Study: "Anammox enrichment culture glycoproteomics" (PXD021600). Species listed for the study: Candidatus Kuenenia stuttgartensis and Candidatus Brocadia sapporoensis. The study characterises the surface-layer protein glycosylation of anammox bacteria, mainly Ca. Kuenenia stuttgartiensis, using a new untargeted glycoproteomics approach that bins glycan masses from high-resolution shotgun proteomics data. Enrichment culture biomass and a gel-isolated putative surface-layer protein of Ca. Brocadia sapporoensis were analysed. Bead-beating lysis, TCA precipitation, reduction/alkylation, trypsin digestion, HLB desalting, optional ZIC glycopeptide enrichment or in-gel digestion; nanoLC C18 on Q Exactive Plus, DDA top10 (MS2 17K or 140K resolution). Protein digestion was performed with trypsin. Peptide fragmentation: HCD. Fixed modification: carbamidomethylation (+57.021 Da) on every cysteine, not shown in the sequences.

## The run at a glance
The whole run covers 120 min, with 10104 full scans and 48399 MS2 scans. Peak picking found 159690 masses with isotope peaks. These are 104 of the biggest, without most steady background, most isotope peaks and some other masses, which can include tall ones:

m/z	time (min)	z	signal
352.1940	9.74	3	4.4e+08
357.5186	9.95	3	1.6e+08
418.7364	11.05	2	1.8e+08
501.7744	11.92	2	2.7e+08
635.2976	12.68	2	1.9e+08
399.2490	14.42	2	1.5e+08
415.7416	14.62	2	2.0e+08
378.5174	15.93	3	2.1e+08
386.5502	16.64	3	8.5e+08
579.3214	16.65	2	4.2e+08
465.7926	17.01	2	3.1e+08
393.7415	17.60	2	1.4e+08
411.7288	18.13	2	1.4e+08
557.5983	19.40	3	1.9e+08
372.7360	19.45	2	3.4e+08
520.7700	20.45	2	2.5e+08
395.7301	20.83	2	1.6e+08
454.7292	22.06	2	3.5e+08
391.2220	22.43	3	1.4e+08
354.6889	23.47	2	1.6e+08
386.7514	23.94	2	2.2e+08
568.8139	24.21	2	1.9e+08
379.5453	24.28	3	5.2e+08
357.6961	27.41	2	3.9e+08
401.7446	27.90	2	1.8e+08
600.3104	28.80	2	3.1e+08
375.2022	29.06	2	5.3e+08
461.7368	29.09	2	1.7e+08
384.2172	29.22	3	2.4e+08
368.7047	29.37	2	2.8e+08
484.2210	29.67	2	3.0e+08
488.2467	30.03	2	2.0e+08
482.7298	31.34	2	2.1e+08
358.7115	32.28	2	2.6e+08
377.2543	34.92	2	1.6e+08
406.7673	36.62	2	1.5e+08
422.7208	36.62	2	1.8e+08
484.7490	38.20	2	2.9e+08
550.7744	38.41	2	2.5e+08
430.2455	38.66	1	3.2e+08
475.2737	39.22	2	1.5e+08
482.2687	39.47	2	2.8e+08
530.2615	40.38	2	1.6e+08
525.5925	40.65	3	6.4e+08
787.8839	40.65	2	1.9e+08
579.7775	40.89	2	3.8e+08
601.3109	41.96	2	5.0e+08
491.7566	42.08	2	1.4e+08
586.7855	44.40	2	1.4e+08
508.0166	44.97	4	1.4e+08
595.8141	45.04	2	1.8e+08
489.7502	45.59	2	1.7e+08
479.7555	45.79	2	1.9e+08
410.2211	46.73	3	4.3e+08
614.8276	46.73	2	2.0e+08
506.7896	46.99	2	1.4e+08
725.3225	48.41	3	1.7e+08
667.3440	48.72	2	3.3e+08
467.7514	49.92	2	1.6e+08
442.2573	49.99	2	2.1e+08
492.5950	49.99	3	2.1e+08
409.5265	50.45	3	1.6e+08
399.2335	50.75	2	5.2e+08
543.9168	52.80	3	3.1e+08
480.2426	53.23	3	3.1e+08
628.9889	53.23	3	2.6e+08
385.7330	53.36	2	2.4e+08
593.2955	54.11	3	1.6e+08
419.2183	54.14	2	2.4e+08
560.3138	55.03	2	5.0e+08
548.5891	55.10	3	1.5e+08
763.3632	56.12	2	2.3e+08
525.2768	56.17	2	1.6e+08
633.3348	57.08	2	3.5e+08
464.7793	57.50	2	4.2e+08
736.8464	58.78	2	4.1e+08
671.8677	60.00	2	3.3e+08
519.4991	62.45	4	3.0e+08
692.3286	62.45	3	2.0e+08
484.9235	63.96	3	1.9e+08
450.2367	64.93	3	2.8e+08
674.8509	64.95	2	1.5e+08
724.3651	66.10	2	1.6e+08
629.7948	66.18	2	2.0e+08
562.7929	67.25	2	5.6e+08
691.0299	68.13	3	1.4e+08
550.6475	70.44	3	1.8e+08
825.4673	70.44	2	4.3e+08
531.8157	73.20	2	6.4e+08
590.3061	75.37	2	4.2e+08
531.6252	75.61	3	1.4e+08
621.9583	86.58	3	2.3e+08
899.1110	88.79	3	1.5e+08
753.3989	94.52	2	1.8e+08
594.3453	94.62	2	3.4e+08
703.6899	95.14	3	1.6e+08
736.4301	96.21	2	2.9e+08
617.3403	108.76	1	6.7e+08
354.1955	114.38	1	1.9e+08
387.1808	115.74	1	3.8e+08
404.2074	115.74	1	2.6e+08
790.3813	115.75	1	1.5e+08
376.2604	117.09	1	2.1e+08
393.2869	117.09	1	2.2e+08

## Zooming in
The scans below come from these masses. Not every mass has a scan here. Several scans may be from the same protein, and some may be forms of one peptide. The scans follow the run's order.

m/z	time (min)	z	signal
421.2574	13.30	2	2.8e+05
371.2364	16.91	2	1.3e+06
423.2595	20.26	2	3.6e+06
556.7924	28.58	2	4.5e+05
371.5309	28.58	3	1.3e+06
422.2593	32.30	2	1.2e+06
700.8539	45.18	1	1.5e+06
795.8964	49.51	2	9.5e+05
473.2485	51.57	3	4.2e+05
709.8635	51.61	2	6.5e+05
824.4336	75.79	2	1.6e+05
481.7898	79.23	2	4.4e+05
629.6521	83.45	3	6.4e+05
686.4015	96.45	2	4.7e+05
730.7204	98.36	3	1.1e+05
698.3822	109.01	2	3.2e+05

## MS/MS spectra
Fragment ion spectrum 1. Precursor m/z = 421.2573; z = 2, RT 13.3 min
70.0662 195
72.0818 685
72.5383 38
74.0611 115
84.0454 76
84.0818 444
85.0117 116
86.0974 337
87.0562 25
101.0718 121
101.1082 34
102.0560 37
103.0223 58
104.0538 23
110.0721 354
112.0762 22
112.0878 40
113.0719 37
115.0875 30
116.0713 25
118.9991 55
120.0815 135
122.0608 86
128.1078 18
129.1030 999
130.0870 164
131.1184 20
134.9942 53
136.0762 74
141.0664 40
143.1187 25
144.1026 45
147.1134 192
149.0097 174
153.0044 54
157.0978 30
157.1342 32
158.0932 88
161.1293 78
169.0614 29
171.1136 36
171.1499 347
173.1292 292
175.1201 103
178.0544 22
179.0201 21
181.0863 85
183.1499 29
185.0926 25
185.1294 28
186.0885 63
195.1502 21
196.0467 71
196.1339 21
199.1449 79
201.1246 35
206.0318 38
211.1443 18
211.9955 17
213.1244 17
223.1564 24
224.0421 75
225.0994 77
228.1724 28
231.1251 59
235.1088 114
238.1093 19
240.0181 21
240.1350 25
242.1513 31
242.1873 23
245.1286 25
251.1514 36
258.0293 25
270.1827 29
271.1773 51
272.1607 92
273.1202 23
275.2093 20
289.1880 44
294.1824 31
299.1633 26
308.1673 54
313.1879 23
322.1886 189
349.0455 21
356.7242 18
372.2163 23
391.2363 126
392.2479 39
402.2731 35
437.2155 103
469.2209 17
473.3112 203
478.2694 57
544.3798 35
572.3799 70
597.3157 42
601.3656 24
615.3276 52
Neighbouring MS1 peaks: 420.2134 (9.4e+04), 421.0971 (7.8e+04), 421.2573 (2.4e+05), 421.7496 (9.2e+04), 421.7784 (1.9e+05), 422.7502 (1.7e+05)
Explained peaks: nothing assigned
Match: no peptide assigned

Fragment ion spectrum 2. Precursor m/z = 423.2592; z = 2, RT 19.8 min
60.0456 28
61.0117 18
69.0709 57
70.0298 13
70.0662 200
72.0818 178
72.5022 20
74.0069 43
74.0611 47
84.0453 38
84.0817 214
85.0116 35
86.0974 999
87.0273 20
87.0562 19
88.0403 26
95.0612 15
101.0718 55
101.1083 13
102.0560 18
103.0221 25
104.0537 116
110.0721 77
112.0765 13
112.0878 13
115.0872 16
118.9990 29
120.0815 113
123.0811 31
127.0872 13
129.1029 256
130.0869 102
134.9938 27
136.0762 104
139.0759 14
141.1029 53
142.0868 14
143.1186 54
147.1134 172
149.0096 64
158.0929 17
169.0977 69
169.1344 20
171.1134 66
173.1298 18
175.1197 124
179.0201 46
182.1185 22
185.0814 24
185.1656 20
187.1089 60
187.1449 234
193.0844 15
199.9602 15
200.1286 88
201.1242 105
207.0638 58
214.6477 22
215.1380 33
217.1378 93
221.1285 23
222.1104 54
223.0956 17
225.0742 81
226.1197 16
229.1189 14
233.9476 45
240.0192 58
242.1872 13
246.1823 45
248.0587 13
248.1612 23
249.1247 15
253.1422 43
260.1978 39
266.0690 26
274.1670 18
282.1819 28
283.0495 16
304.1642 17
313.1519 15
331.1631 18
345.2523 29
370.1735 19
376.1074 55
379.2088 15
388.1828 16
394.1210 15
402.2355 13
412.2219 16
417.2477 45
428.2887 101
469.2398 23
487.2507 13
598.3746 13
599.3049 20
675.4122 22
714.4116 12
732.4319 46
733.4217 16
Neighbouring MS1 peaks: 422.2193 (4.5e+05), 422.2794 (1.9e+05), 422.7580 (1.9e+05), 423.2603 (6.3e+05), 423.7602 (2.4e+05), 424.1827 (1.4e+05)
Explained peaks:
147.11,y1 +K
246.18,y2 +V
345.25,y3 +V
675.41,y7
732.43,y8 +G
171.11,b2 +IG
129.10,y1-H2O
130.09,y1-NH3
714.41,y8-H2O
143.12,a2
331.16,internal SGSV
60.05,immonium S
72.08,immonium V
84.08,immonium K-NH3
86.10,immonium L/I
101.11,immonium K
Match: IGSGSVVVK (very high, 98%)
Source protein: Serine acetyltransferase (cysE, Q1Q2R7, Kuenenia stuttgartiensis)

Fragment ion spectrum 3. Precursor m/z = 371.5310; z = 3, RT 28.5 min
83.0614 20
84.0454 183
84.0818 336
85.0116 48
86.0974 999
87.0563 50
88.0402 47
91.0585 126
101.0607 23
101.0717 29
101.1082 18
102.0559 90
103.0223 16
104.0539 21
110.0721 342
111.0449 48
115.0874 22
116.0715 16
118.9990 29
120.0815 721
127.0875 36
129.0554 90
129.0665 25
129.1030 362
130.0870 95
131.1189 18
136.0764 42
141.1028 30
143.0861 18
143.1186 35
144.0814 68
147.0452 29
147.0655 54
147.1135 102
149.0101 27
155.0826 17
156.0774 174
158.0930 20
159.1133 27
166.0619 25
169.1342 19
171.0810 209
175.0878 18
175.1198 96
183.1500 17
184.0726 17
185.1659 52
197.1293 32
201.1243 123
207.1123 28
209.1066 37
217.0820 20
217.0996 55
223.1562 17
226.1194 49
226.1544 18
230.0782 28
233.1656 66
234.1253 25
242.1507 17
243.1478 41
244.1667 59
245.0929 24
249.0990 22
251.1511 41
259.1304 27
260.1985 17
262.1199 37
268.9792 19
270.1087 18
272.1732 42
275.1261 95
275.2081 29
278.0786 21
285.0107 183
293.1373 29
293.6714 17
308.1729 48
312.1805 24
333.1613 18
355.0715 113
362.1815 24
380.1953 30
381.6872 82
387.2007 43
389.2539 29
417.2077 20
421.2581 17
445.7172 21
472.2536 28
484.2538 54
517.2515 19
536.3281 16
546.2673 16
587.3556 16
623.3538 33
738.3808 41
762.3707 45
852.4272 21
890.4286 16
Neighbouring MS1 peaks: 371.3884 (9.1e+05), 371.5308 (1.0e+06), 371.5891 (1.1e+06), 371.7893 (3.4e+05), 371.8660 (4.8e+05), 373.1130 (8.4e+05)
Explained peaks:
147.11,y1 +K
275.21,y2 +K
389.25,y3 +N
536.33,y4 +F
623.35,y5 +S
312.18,y5++
738.38,y6 +D
852.43,y7 +N
129.10,y1-H2O
130.09,y1-NH3
243.15,b2-H2O
233.17,a2
84.08,immonium K-NH3
86.10,immonium L/I
87.06,immonium N
88.04,immonium D
101.11,immonium K
120.08,immonium F
Match: LFNDSFNKK (very high, 99%)
Source protein: TIGR04255 family protein (KsCSTR_32790, Q1Q4L7, Kuenenia stuttgartiensis)

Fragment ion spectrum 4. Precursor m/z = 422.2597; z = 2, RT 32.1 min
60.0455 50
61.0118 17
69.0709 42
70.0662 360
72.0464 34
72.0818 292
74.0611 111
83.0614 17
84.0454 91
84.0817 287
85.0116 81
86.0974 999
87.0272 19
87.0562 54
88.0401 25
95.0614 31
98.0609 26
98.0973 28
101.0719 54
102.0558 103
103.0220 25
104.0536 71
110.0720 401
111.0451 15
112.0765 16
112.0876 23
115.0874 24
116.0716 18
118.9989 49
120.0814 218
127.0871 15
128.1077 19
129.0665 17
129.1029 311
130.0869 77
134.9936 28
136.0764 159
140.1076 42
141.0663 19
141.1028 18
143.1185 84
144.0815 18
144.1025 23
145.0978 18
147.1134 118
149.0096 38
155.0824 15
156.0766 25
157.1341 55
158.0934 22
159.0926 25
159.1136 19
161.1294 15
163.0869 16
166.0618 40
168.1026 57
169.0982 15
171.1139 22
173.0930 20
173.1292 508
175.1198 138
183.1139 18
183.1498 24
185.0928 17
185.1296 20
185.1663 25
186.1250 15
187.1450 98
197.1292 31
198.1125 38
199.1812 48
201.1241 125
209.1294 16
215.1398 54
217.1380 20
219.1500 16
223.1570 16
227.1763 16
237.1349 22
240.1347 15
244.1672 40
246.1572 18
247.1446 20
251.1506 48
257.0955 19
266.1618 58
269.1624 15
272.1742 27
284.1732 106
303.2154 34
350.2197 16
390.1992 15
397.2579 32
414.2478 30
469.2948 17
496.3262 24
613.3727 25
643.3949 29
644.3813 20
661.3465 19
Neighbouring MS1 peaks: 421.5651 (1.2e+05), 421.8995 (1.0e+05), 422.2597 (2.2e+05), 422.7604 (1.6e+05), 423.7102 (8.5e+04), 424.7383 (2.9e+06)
Explained peaks:
147.11,y1 +K
284.17,y2 +H
397.26,y3 +I
496.33,y4 +V
643.39,y5 +F
201.12,b2 +SL
129.10,y1-H2O
130.09,y1-NH3
266.16,y2-H2O
183.11,b2-H2O
60.05,a1
173.13,a2
219.15,internal FV-CO
223.16,internal IH-CO
247.14,internal FV
251.15,internal IH
350.22,internal VIH
72.08,immonium V
84.08,immonium K-NH3
86.10,immonium L/I
110.07,immonium H
120.08,immonium F
Match: SLFVIHK (very high, 98%)
Source protein: Protein translocase subunit SecE (secE, Q1Q134, Kuenenia stuttgartiensis)

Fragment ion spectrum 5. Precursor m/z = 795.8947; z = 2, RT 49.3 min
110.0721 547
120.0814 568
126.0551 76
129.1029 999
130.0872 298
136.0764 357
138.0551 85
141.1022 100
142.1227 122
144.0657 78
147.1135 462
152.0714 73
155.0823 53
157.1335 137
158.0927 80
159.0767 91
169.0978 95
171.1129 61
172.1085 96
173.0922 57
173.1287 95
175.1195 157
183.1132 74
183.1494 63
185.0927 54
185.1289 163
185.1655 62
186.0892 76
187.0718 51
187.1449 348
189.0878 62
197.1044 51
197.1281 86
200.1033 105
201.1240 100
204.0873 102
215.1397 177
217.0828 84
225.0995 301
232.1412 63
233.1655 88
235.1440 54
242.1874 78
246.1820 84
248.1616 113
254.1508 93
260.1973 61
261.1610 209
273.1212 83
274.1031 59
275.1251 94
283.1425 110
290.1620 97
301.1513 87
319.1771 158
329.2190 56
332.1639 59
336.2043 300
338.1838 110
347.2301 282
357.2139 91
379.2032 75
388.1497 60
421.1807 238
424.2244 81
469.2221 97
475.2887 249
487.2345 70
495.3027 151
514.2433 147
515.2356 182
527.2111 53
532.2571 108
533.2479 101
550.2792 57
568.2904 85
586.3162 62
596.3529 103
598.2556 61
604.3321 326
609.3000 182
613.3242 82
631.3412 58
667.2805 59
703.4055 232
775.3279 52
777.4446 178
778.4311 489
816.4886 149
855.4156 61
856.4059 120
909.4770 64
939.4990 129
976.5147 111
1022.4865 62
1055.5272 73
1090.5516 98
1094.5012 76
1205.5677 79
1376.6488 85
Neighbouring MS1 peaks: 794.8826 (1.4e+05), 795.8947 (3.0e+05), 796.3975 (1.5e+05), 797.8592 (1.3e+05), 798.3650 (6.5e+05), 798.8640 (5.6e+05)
Explained peaks:
147.11,y1 +K
260.20,y2 +I
347.23,y3 +S
475.29,y5 +GA
604.33,y6 +E
703.41,y7 +V
816.49,y8 +L
976.51,y9 +C
1090.55,y10 +N
1376.65,y13 +GND
215.14,b2 +IT
129.10,y1-H2O
130.09,y1-NH3
242.19,y2-H2O
329.22,y3-H2O
586.32,y6-H2O
197.13,b2-H2O
254.15,b3-H2O
187.14,a2
273.12,internal TGN
388.15,internal TGND
487.23,internal NCLV
Match: ITGNDNCLVEGASIK (very high, 99%)
Source protein: Exported protein (KsCSTR_04000, Q1PXS7, Kuenenia stuttgartiensis)

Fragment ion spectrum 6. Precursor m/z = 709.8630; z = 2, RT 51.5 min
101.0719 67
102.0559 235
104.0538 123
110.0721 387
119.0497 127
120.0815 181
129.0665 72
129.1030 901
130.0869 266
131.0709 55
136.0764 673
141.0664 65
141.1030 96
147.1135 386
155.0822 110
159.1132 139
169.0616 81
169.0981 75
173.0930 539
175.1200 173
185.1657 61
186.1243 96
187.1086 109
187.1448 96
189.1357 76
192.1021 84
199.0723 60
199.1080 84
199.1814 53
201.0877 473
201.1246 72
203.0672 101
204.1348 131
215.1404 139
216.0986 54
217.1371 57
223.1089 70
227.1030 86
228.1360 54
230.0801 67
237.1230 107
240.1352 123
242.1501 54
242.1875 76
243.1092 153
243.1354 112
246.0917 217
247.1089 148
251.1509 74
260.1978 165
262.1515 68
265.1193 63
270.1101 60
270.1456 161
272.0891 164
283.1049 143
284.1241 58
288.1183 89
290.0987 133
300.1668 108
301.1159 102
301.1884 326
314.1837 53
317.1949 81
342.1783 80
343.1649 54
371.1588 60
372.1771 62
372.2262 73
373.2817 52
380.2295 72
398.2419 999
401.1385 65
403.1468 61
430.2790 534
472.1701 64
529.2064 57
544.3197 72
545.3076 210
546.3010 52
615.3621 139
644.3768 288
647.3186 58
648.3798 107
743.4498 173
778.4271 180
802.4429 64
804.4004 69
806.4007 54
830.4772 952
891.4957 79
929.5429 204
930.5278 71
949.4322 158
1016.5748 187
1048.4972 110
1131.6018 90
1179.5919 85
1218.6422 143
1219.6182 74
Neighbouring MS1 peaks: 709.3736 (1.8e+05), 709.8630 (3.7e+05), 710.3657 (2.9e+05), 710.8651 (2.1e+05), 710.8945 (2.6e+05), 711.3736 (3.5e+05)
Explained peaks:
147.11,y1 +K
204.13,y2 +G
648.38,y6
129.07,b2 +AG
243.11,b3 +N
342.18,b4 +V
129.10,y1-H2O
130.09,y1-NH3
186.12,y2-H2O
187.11,y2-NH3
101.07,a2
314.18,a4
110.07,immonium H
120.08,immonium F
Match: AGNVFSGHPFLSGK picked at isotope +1 (very low, 35%)
Source protein: Glycine--tRNA ligase beta subunit (glyS, Q1PUQ0, Kuenenia stuttgartiensis), if the peptide is right

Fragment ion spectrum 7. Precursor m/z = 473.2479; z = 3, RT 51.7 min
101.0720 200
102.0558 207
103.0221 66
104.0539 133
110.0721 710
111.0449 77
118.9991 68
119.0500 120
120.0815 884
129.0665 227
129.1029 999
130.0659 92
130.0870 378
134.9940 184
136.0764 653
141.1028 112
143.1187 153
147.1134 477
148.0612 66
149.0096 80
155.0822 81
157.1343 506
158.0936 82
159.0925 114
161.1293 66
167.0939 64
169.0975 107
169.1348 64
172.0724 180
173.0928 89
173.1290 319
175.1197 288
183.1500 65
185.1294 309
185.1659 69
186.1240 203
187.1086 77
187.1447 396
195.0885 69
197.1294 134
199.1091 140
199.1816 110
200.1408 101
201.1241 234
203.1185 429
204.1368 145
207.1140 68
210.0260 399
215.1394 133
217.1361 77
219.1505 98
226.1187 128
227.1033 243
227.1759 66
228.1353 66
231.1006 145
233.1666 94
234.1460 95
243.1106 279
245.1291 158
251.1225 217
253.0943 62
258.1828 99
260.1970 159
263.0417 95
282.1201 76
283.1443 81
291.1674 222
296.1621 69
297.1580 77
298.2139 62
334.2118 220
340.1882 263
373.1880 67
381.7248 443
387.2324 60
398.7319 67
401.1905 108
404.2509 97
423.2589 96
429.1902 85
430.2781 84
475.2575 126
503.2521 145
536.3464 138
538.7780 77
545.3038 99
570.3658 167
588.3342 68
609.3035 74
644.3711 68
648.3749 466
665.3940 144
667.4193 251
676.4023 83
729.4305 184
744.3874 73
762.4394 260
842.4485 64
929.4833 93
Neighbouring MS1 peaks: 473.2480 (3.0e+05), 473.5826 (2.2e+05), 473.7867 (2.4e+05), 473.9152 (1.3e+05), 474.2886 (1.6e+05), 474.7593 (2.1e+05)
Explained peaks:
147.11,y1 +K
204.14,y2 +G
291.17,y3 +S
404.25,y4 +L
648.37,y6 +PF
842.45,y8 +GH
929.48,y9 +S
538.78,y10++ +F
129.07,b2 +AG
243.11,b3 +N
129.10,y1-H2O
130.09,y1-NH3
186.12,y2-H2O
187.11,y2-NH3
101.07,a2
282.12,internal SGH
429.19,internal FSGH
110.07,immonium H
120.08,immonium F
Match: AGNVFSGHPFLSGK (very high, 99%)
Source protein: Glycine--tRNA ligase beta subunit (glyS, Q1PUQ0, Kuenenia stuttgartiensis)

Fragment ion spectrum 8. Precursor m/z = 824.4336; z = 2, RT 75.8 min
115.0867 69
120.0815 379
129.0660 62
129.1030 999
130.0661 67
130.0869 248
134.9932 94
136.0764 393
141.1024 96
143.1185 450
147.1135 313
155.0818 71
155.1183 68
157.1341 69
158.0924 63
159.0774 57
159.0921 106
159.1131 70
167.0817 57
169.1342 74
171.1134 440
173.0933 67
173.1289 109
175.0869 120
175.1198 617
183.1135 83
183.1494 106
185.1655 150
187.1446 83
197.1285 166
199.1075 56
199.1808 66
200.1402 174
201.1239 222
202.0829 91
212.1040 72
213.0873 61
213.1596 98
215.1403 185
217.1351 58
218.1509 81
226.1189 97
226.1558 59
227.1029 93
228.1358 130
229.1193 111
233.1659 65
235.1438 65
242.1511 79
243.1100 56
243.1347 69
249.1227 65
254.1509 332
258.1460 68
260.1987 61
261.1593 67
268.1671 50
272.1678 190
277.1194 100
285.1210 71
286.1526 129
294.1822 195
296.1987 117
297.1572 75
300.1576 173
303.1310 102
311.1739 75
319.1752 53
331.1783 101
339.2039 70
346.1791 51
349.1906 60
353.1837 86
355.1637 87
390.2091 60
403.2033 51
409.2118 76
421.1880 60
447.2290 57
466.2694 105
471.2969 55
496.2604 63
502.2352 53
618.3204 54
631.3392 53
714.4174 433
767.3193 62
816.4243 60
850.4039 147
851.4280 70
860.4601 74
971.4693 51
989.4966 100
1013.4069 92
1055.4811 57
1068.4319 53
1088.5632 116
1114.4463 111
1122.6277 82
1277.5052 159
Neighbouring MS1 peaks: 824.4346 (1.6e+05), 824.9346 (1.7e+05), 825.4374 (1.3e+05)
Explained peaks:
147.11,y1 +K
631.34,y5
860.46,y7 +TQ
989.50,y8 +E
1088.56,y9 +V
171.11,b2 +AV
300.16,b3 +E
447.23,b4 +F
129.10,y1-H2O
130.09,y1-NH3
258.15,y2-NH3
143.12,a2
120.08,immonium F
Match: AVEFLVETQNELQK (very high, 99%)
Source protein: Protein translocase subunit SecE (secE, Q1Q134, Kuenenia stuttgartiensis)

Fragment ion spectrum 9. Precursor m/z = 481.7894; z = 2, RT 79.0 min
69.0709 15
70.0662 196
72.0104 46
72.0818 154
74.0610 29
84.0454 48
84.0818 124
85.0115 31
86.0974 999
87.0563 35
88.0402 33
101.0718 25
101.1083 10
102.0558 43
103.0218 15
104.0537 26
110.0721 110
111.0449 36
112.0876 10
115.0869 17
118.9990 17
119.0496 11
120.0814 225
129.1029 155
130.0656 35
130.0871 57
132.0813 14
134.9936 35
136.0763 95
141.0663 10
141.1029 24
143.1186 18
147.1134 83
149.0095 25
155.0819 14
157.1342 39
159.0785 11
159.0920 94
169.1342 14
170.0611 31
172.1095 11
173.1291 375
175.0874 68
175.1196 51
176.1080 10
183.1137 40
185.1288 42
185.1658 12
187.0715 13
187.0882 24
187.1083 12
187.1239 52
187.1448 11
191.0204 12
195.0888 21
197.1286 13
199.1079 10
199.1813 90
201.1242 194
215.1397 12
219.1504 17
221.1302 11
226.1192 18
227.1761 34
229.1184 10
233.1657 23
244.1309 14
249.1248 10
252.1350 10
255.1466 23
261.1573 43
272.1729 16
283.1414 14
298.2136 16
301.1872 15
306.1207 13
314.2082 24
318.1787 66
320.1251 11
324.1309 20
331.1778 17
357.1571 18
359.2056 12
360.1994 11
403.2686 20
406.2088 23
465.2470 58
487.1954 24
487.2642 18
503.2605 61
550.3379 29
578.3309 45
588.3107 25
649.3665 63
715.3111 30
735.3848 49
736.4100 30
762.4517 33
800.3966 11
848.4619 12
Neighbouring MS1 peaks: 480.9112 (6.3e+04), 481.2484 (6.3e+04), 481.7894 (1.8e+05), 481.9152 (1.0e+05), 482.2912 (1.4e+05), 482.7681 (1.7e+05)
Explained peaks:
147.11,y1 +K
261.16,y2 +N
318.18,y3 +G
465.25,y4 +F
578.33,y5 +L
649.37,y6 +A
762.45,y7 +L
201.12,b2 +SL
314.21,b3 +L
129.10,y1-H2O
130.09,y1-NH3
244.13,y2-NH3
183.11,b2-H2O
173.13,a2
157.13,internal LA-CO
185.13,internal LA
199.18,internal LL-CO
227.18,internal LL
298.21,internal LLA
84.08,immonium K-NH3
86.10,immonium L/I
87.06,immonium N
101.11,immonium K
120.08,immonium F
Match: SLLALFGNK (very high, 99%)
Source protein: Glycine--tRNA ligase beta subunit (glyS, Q1PUQ0, Kuenenia stuttgartiensis)

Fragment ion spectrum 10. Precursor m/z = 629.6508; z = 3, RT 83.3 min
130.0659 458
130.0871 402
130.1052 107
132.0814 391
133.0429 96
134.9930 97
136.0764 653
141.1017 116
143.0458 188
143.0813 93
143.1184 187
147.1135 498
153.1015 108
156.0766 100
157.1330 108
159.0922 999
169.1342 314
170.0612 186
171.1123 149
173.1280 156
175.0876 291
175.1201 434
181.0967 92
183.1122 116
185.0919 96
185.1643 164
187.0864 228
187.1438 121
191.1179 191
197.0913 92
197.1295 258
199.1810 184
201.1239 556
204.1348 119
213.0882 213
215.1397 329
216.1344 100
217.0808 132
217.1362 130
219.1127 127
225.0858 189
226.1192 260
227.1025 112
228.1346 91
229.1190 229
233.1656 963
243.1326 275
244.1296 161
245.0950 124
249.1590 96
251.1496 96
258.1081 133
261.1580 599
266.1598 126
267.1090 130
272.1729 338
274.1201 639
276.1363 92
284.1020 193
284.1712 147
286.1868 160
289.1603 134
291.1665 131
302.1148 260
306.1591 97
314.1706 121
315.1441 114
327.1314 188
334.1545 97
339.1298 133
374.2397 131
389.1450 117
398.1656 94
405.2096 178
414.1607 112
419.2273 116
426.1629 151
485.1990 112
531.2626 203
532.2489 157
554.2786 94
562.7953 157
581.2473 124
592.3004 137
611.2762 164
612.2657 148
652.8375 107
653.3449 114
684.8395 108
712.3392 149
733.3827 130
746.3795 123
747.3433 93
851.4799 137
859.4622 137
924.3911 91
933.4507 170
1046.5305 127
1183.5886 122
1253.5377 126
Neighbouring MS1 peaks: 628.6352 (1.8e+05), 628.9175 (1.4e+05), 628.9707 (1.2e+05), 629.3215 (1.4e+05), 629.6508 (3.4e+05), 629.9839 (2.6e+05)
Explained peaks:
147.11,y1 +K
374.24,y3 +IN
933.45,y8
1046.53,y9 +I
1183.59,y10 +H
592.30,y10++
261.16,b2 +IF
130.09,y1-NH3
244.13,y2-NH3
712.34,y12-NH3++
233.17,a2
581.25,internal WQEH
159.09,immonium W
Match: IFWQEHIDDLSEINK (high, 90%)
Source protein: TIGR04255 family protein (KsCSTR_32790, Q1Q4L7, Kuenenia stuttgartiensis)

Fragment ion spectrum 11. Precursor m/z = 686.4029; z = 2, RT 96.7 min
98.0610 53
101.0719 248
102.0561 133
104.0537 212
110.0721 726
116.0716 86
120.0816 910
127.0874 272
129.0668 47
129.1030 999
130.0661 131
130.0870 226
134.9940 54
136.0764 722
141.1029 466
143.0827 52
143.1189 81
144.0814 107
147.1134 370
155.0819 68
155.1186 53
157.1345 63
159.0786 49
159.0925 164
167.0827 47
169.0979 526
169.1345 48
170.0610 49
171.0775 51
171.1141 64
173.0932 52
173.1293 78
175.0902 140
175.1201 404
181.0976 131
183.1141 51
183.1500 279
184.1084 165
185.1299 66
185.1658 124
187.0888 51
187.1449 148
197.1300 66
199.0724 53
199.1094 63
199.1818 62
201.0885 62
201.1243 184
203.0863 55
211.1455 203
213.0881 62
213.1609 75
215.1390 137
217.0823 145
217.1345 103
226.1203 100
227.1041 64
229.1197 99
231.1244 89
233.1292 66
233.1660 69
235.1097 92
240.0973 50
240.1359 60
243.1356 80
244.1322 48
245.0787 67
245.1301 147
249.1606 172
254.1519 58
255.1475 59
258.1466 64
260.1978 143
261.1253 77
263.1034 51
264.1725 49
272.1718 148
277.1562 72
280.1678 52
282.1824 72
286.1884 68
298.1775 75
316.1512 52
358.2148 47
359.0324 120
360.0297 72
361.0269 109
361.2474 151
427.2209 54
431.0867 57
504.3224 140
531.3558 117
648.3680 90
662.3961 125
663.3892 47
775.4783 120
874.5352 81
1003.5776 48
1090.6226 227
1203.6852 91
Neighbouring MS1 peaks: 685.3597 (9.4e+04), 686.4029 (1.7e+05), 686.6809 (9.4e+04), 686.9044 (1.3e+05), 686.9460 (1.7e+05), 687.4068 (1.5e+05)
Explained peaks:
147.11,y1 +K
260.20,y2 +L
361.25,y3 +T
531.36,y5 +GI
662.40,y6 +M
775.48,y7 +I
874.54,y8 +V
1003.58,y9 +E
1090.62,y10 +S
169.10,b2 +AP
282.18,b3 +L
129.10,y1-H2O
130.09,y1-NH3
264.17,b3-H2O
141.10,a2
280.17,internal PLS-H2O
298.18,internal PLS
316.15,internal SEV
427.22,internal PLSE
102.06,immonium E
104.05,immonium M
Match: APLSEVIMGITLK (very high, 99%)
Source protein: TIGR04255 family protein (KsCSTR_32790, Q1Q4L7, Kuenenia stuttgartiensis)

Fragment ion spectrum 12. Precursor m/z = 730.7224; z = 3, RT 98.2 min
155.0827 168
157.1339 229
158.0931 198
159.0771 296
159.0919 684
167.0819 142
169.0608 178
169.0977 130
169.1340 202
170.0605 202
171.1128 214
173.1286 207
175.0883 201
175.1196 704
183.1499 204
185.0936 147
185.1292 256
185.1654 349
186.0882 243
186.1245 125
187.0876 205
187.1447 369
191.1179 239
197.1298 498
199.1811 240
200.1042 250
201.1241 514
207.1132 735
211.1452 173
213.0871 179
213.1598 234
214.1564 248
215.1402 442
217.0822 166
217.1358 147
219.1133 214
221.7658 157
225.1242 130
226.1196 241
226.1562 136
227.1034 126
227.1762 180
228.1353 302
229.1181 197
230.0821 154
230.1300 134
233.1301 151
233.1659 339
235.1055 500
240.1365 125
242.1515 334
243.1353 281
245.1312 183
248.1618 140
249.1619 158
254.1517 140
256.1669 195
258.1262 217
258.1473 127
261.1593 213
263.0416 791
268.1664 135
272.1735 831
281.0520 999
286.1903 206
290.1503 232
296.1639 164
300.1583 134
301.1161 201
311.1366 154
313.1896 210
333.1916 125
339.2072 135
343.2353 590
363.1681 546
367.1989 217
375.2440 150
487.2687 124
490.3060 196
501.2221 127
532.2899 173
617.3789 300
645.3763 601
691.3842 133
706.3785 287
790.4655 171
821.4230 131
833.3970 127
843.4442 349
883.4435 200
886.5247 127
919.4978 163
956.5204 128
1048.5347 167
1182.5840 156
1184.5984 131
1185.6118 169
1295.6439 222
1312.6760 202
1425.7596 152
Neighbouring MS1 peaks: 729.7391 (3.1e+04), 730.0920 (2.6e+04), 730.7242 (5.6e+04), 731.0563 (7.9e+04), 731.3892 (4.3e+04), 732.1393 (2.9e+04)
Explained peaks:
343.24,y3 +PVK
490.31,y4 +F
706.38,y6 +SE
843.44,y7 +H
956.52,y8 +L
1184.60,y10 +NN
1312.68,y11 +Q
1425.76,y12 +I
235.11,b2 +YA
363.17,b3 +Q
1295.64,y11-NH3
207.11,a2
1185.61,y10 isotope
Match: YAQLAAFIQNNLHSEFPVK (very high, 98%)
Source protein: TIGR04255 family protein (KsCSTR_32790, Q1Q4L7, Kuenenia stuttgartiensis)

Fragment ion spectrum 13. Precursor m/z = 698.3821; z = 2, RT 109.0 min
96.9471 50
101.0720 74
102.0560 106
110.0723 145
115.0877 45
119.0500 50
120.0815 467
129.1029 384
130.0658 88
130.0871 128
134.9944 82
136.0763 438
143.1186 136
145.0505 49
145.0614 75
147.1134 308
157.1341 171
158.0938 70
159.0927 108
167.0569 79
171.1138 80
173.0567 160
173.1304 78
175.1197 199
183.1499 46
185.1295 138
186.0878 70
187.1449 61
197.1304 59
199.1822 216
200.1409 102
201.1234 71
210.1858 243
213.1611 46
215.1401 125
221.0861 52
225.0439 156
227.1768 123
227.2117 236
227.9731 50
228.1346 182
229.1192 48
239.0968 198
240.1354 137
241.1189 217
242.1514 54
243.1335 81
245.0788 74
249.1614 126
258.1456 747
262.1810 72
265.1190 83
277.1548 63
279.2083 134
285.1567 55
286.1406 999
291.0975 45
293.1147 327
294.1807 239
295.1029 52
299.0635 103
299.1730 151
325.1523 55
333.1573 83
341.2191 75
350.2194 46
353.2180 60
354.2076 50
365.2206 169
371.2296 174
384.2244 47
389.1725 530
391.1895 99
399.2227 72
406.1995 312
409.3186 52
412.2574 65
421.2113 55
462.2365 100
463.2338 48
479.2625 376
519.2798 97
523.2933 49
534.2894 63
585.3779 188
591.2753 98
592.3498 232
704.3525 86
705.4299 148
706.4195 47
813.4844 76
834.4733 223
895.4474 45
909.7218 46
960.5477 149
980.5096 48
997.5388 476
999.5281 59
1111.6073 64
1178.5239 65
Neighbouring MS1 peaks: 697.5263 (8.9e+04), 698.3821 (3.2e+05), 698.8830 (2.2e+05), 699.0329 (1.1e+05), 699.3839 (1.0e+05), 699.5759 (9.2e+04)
Explained peaks:
147.11,y1 +K
294.18,y2 +F
365.22,y3 +A
479.26,y4 +N
592.35,y5 +I
705.43,y6 +I
353.22,y6++
834.47,y7 +E
997.54,y8 +Y
173.06,b2 +N[Deamidated]G
286.14,b3 +L
399.22,b4 +I
129.10,y1-H2O
130.09,y1-NH3
277.15,y2-NH3
462.24,y4-NH3
980.51,y8-NH3
145.06,a2
258.15,a3
371.23,a4
299.17,internal INA
333.16,internal NAF
341.22,internal IIN
406.20,internal IYE
412.26,internal IINA
519.28,internal LIYE
102.06,immonium E
120.08,immonium F
136.08,immonium Y
Match: N[Deamidated]GLIYEIINAFK (very high, 98%)
Source protein: TIGR04255 family protein (KsCSTR_32790, Q1Q4L7, Kuenenia stuttgartiensis)

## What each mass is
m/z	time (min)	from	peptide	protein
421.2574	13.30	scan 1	no label	-
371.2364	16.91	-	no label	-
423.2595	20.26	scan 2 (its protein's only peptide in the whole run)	IGSGSVVVK	cysE (rests on one peptide)
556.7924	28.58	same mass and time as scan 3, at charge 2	LFNDSFNKK	TIGR04255 family protein (Q1Q4L7)
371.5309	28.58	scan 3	LFNDSFNKK	TIGR04255 family protein (Q1Q4L7)
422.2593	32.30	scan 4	SLFVIHK	secE
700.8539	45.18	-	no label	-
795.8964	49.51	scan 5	ITGNDNCLVEGASIK	Exported protein (Q1PXS7)
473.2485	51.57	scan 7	AGNVFSGHPFLSGK	glyS
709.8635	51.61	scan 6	AGNVFSGHPFLSGK picked at isotope +1 (only a guess)	glyS, if the peptide is right
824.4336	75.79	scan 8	AVEFLVETQNELQK	secE
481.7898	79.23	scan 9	SLLALFGNK	glyS
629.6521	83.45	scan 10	IFWQEHIDDLSEINK	TIGR04255 family protein (Q1Q4L7)
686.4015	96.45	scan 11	APLSEVIMGITLK	TIGR04255 family protein (Q1Q4L7)
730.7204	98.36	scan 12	YAQLAAFIQNNLHSEFPVK	TIGR04255 family protein (Q1Q4L7)
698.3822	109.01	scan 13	N[Deamidated]GLIYEIINAFK	TIGR04255 family protein (Q1Q4L7)

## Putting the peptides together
- Scans 3, 10, 11, 12 and 13: 5 peptides of TIGR04255 family protein (KsCSTR_32790, Q1Q4L7, Kuenenia stuttgartiensis). These scans cover residues 8-20, 27-38, 117-135, 145-159 and 240-248 of its 254 residues.
- Scans 4 and 8: 2 peptides of Protein translocase subunit SecE (secE, Q1Q134, Kuenenia stuttgartiensis). These scans cover residues 2-8 and 96-109 of its 153 residues.
- Scans 7 and 9: 2 peptides of Glycine--tRNA ligase beta subunit (glyS, Q1PUQ0, Kuenenia stuttgartiensis). These scans cover residues 161-169 and 180-193 of its 708 residues. Scan 6 may belong here too.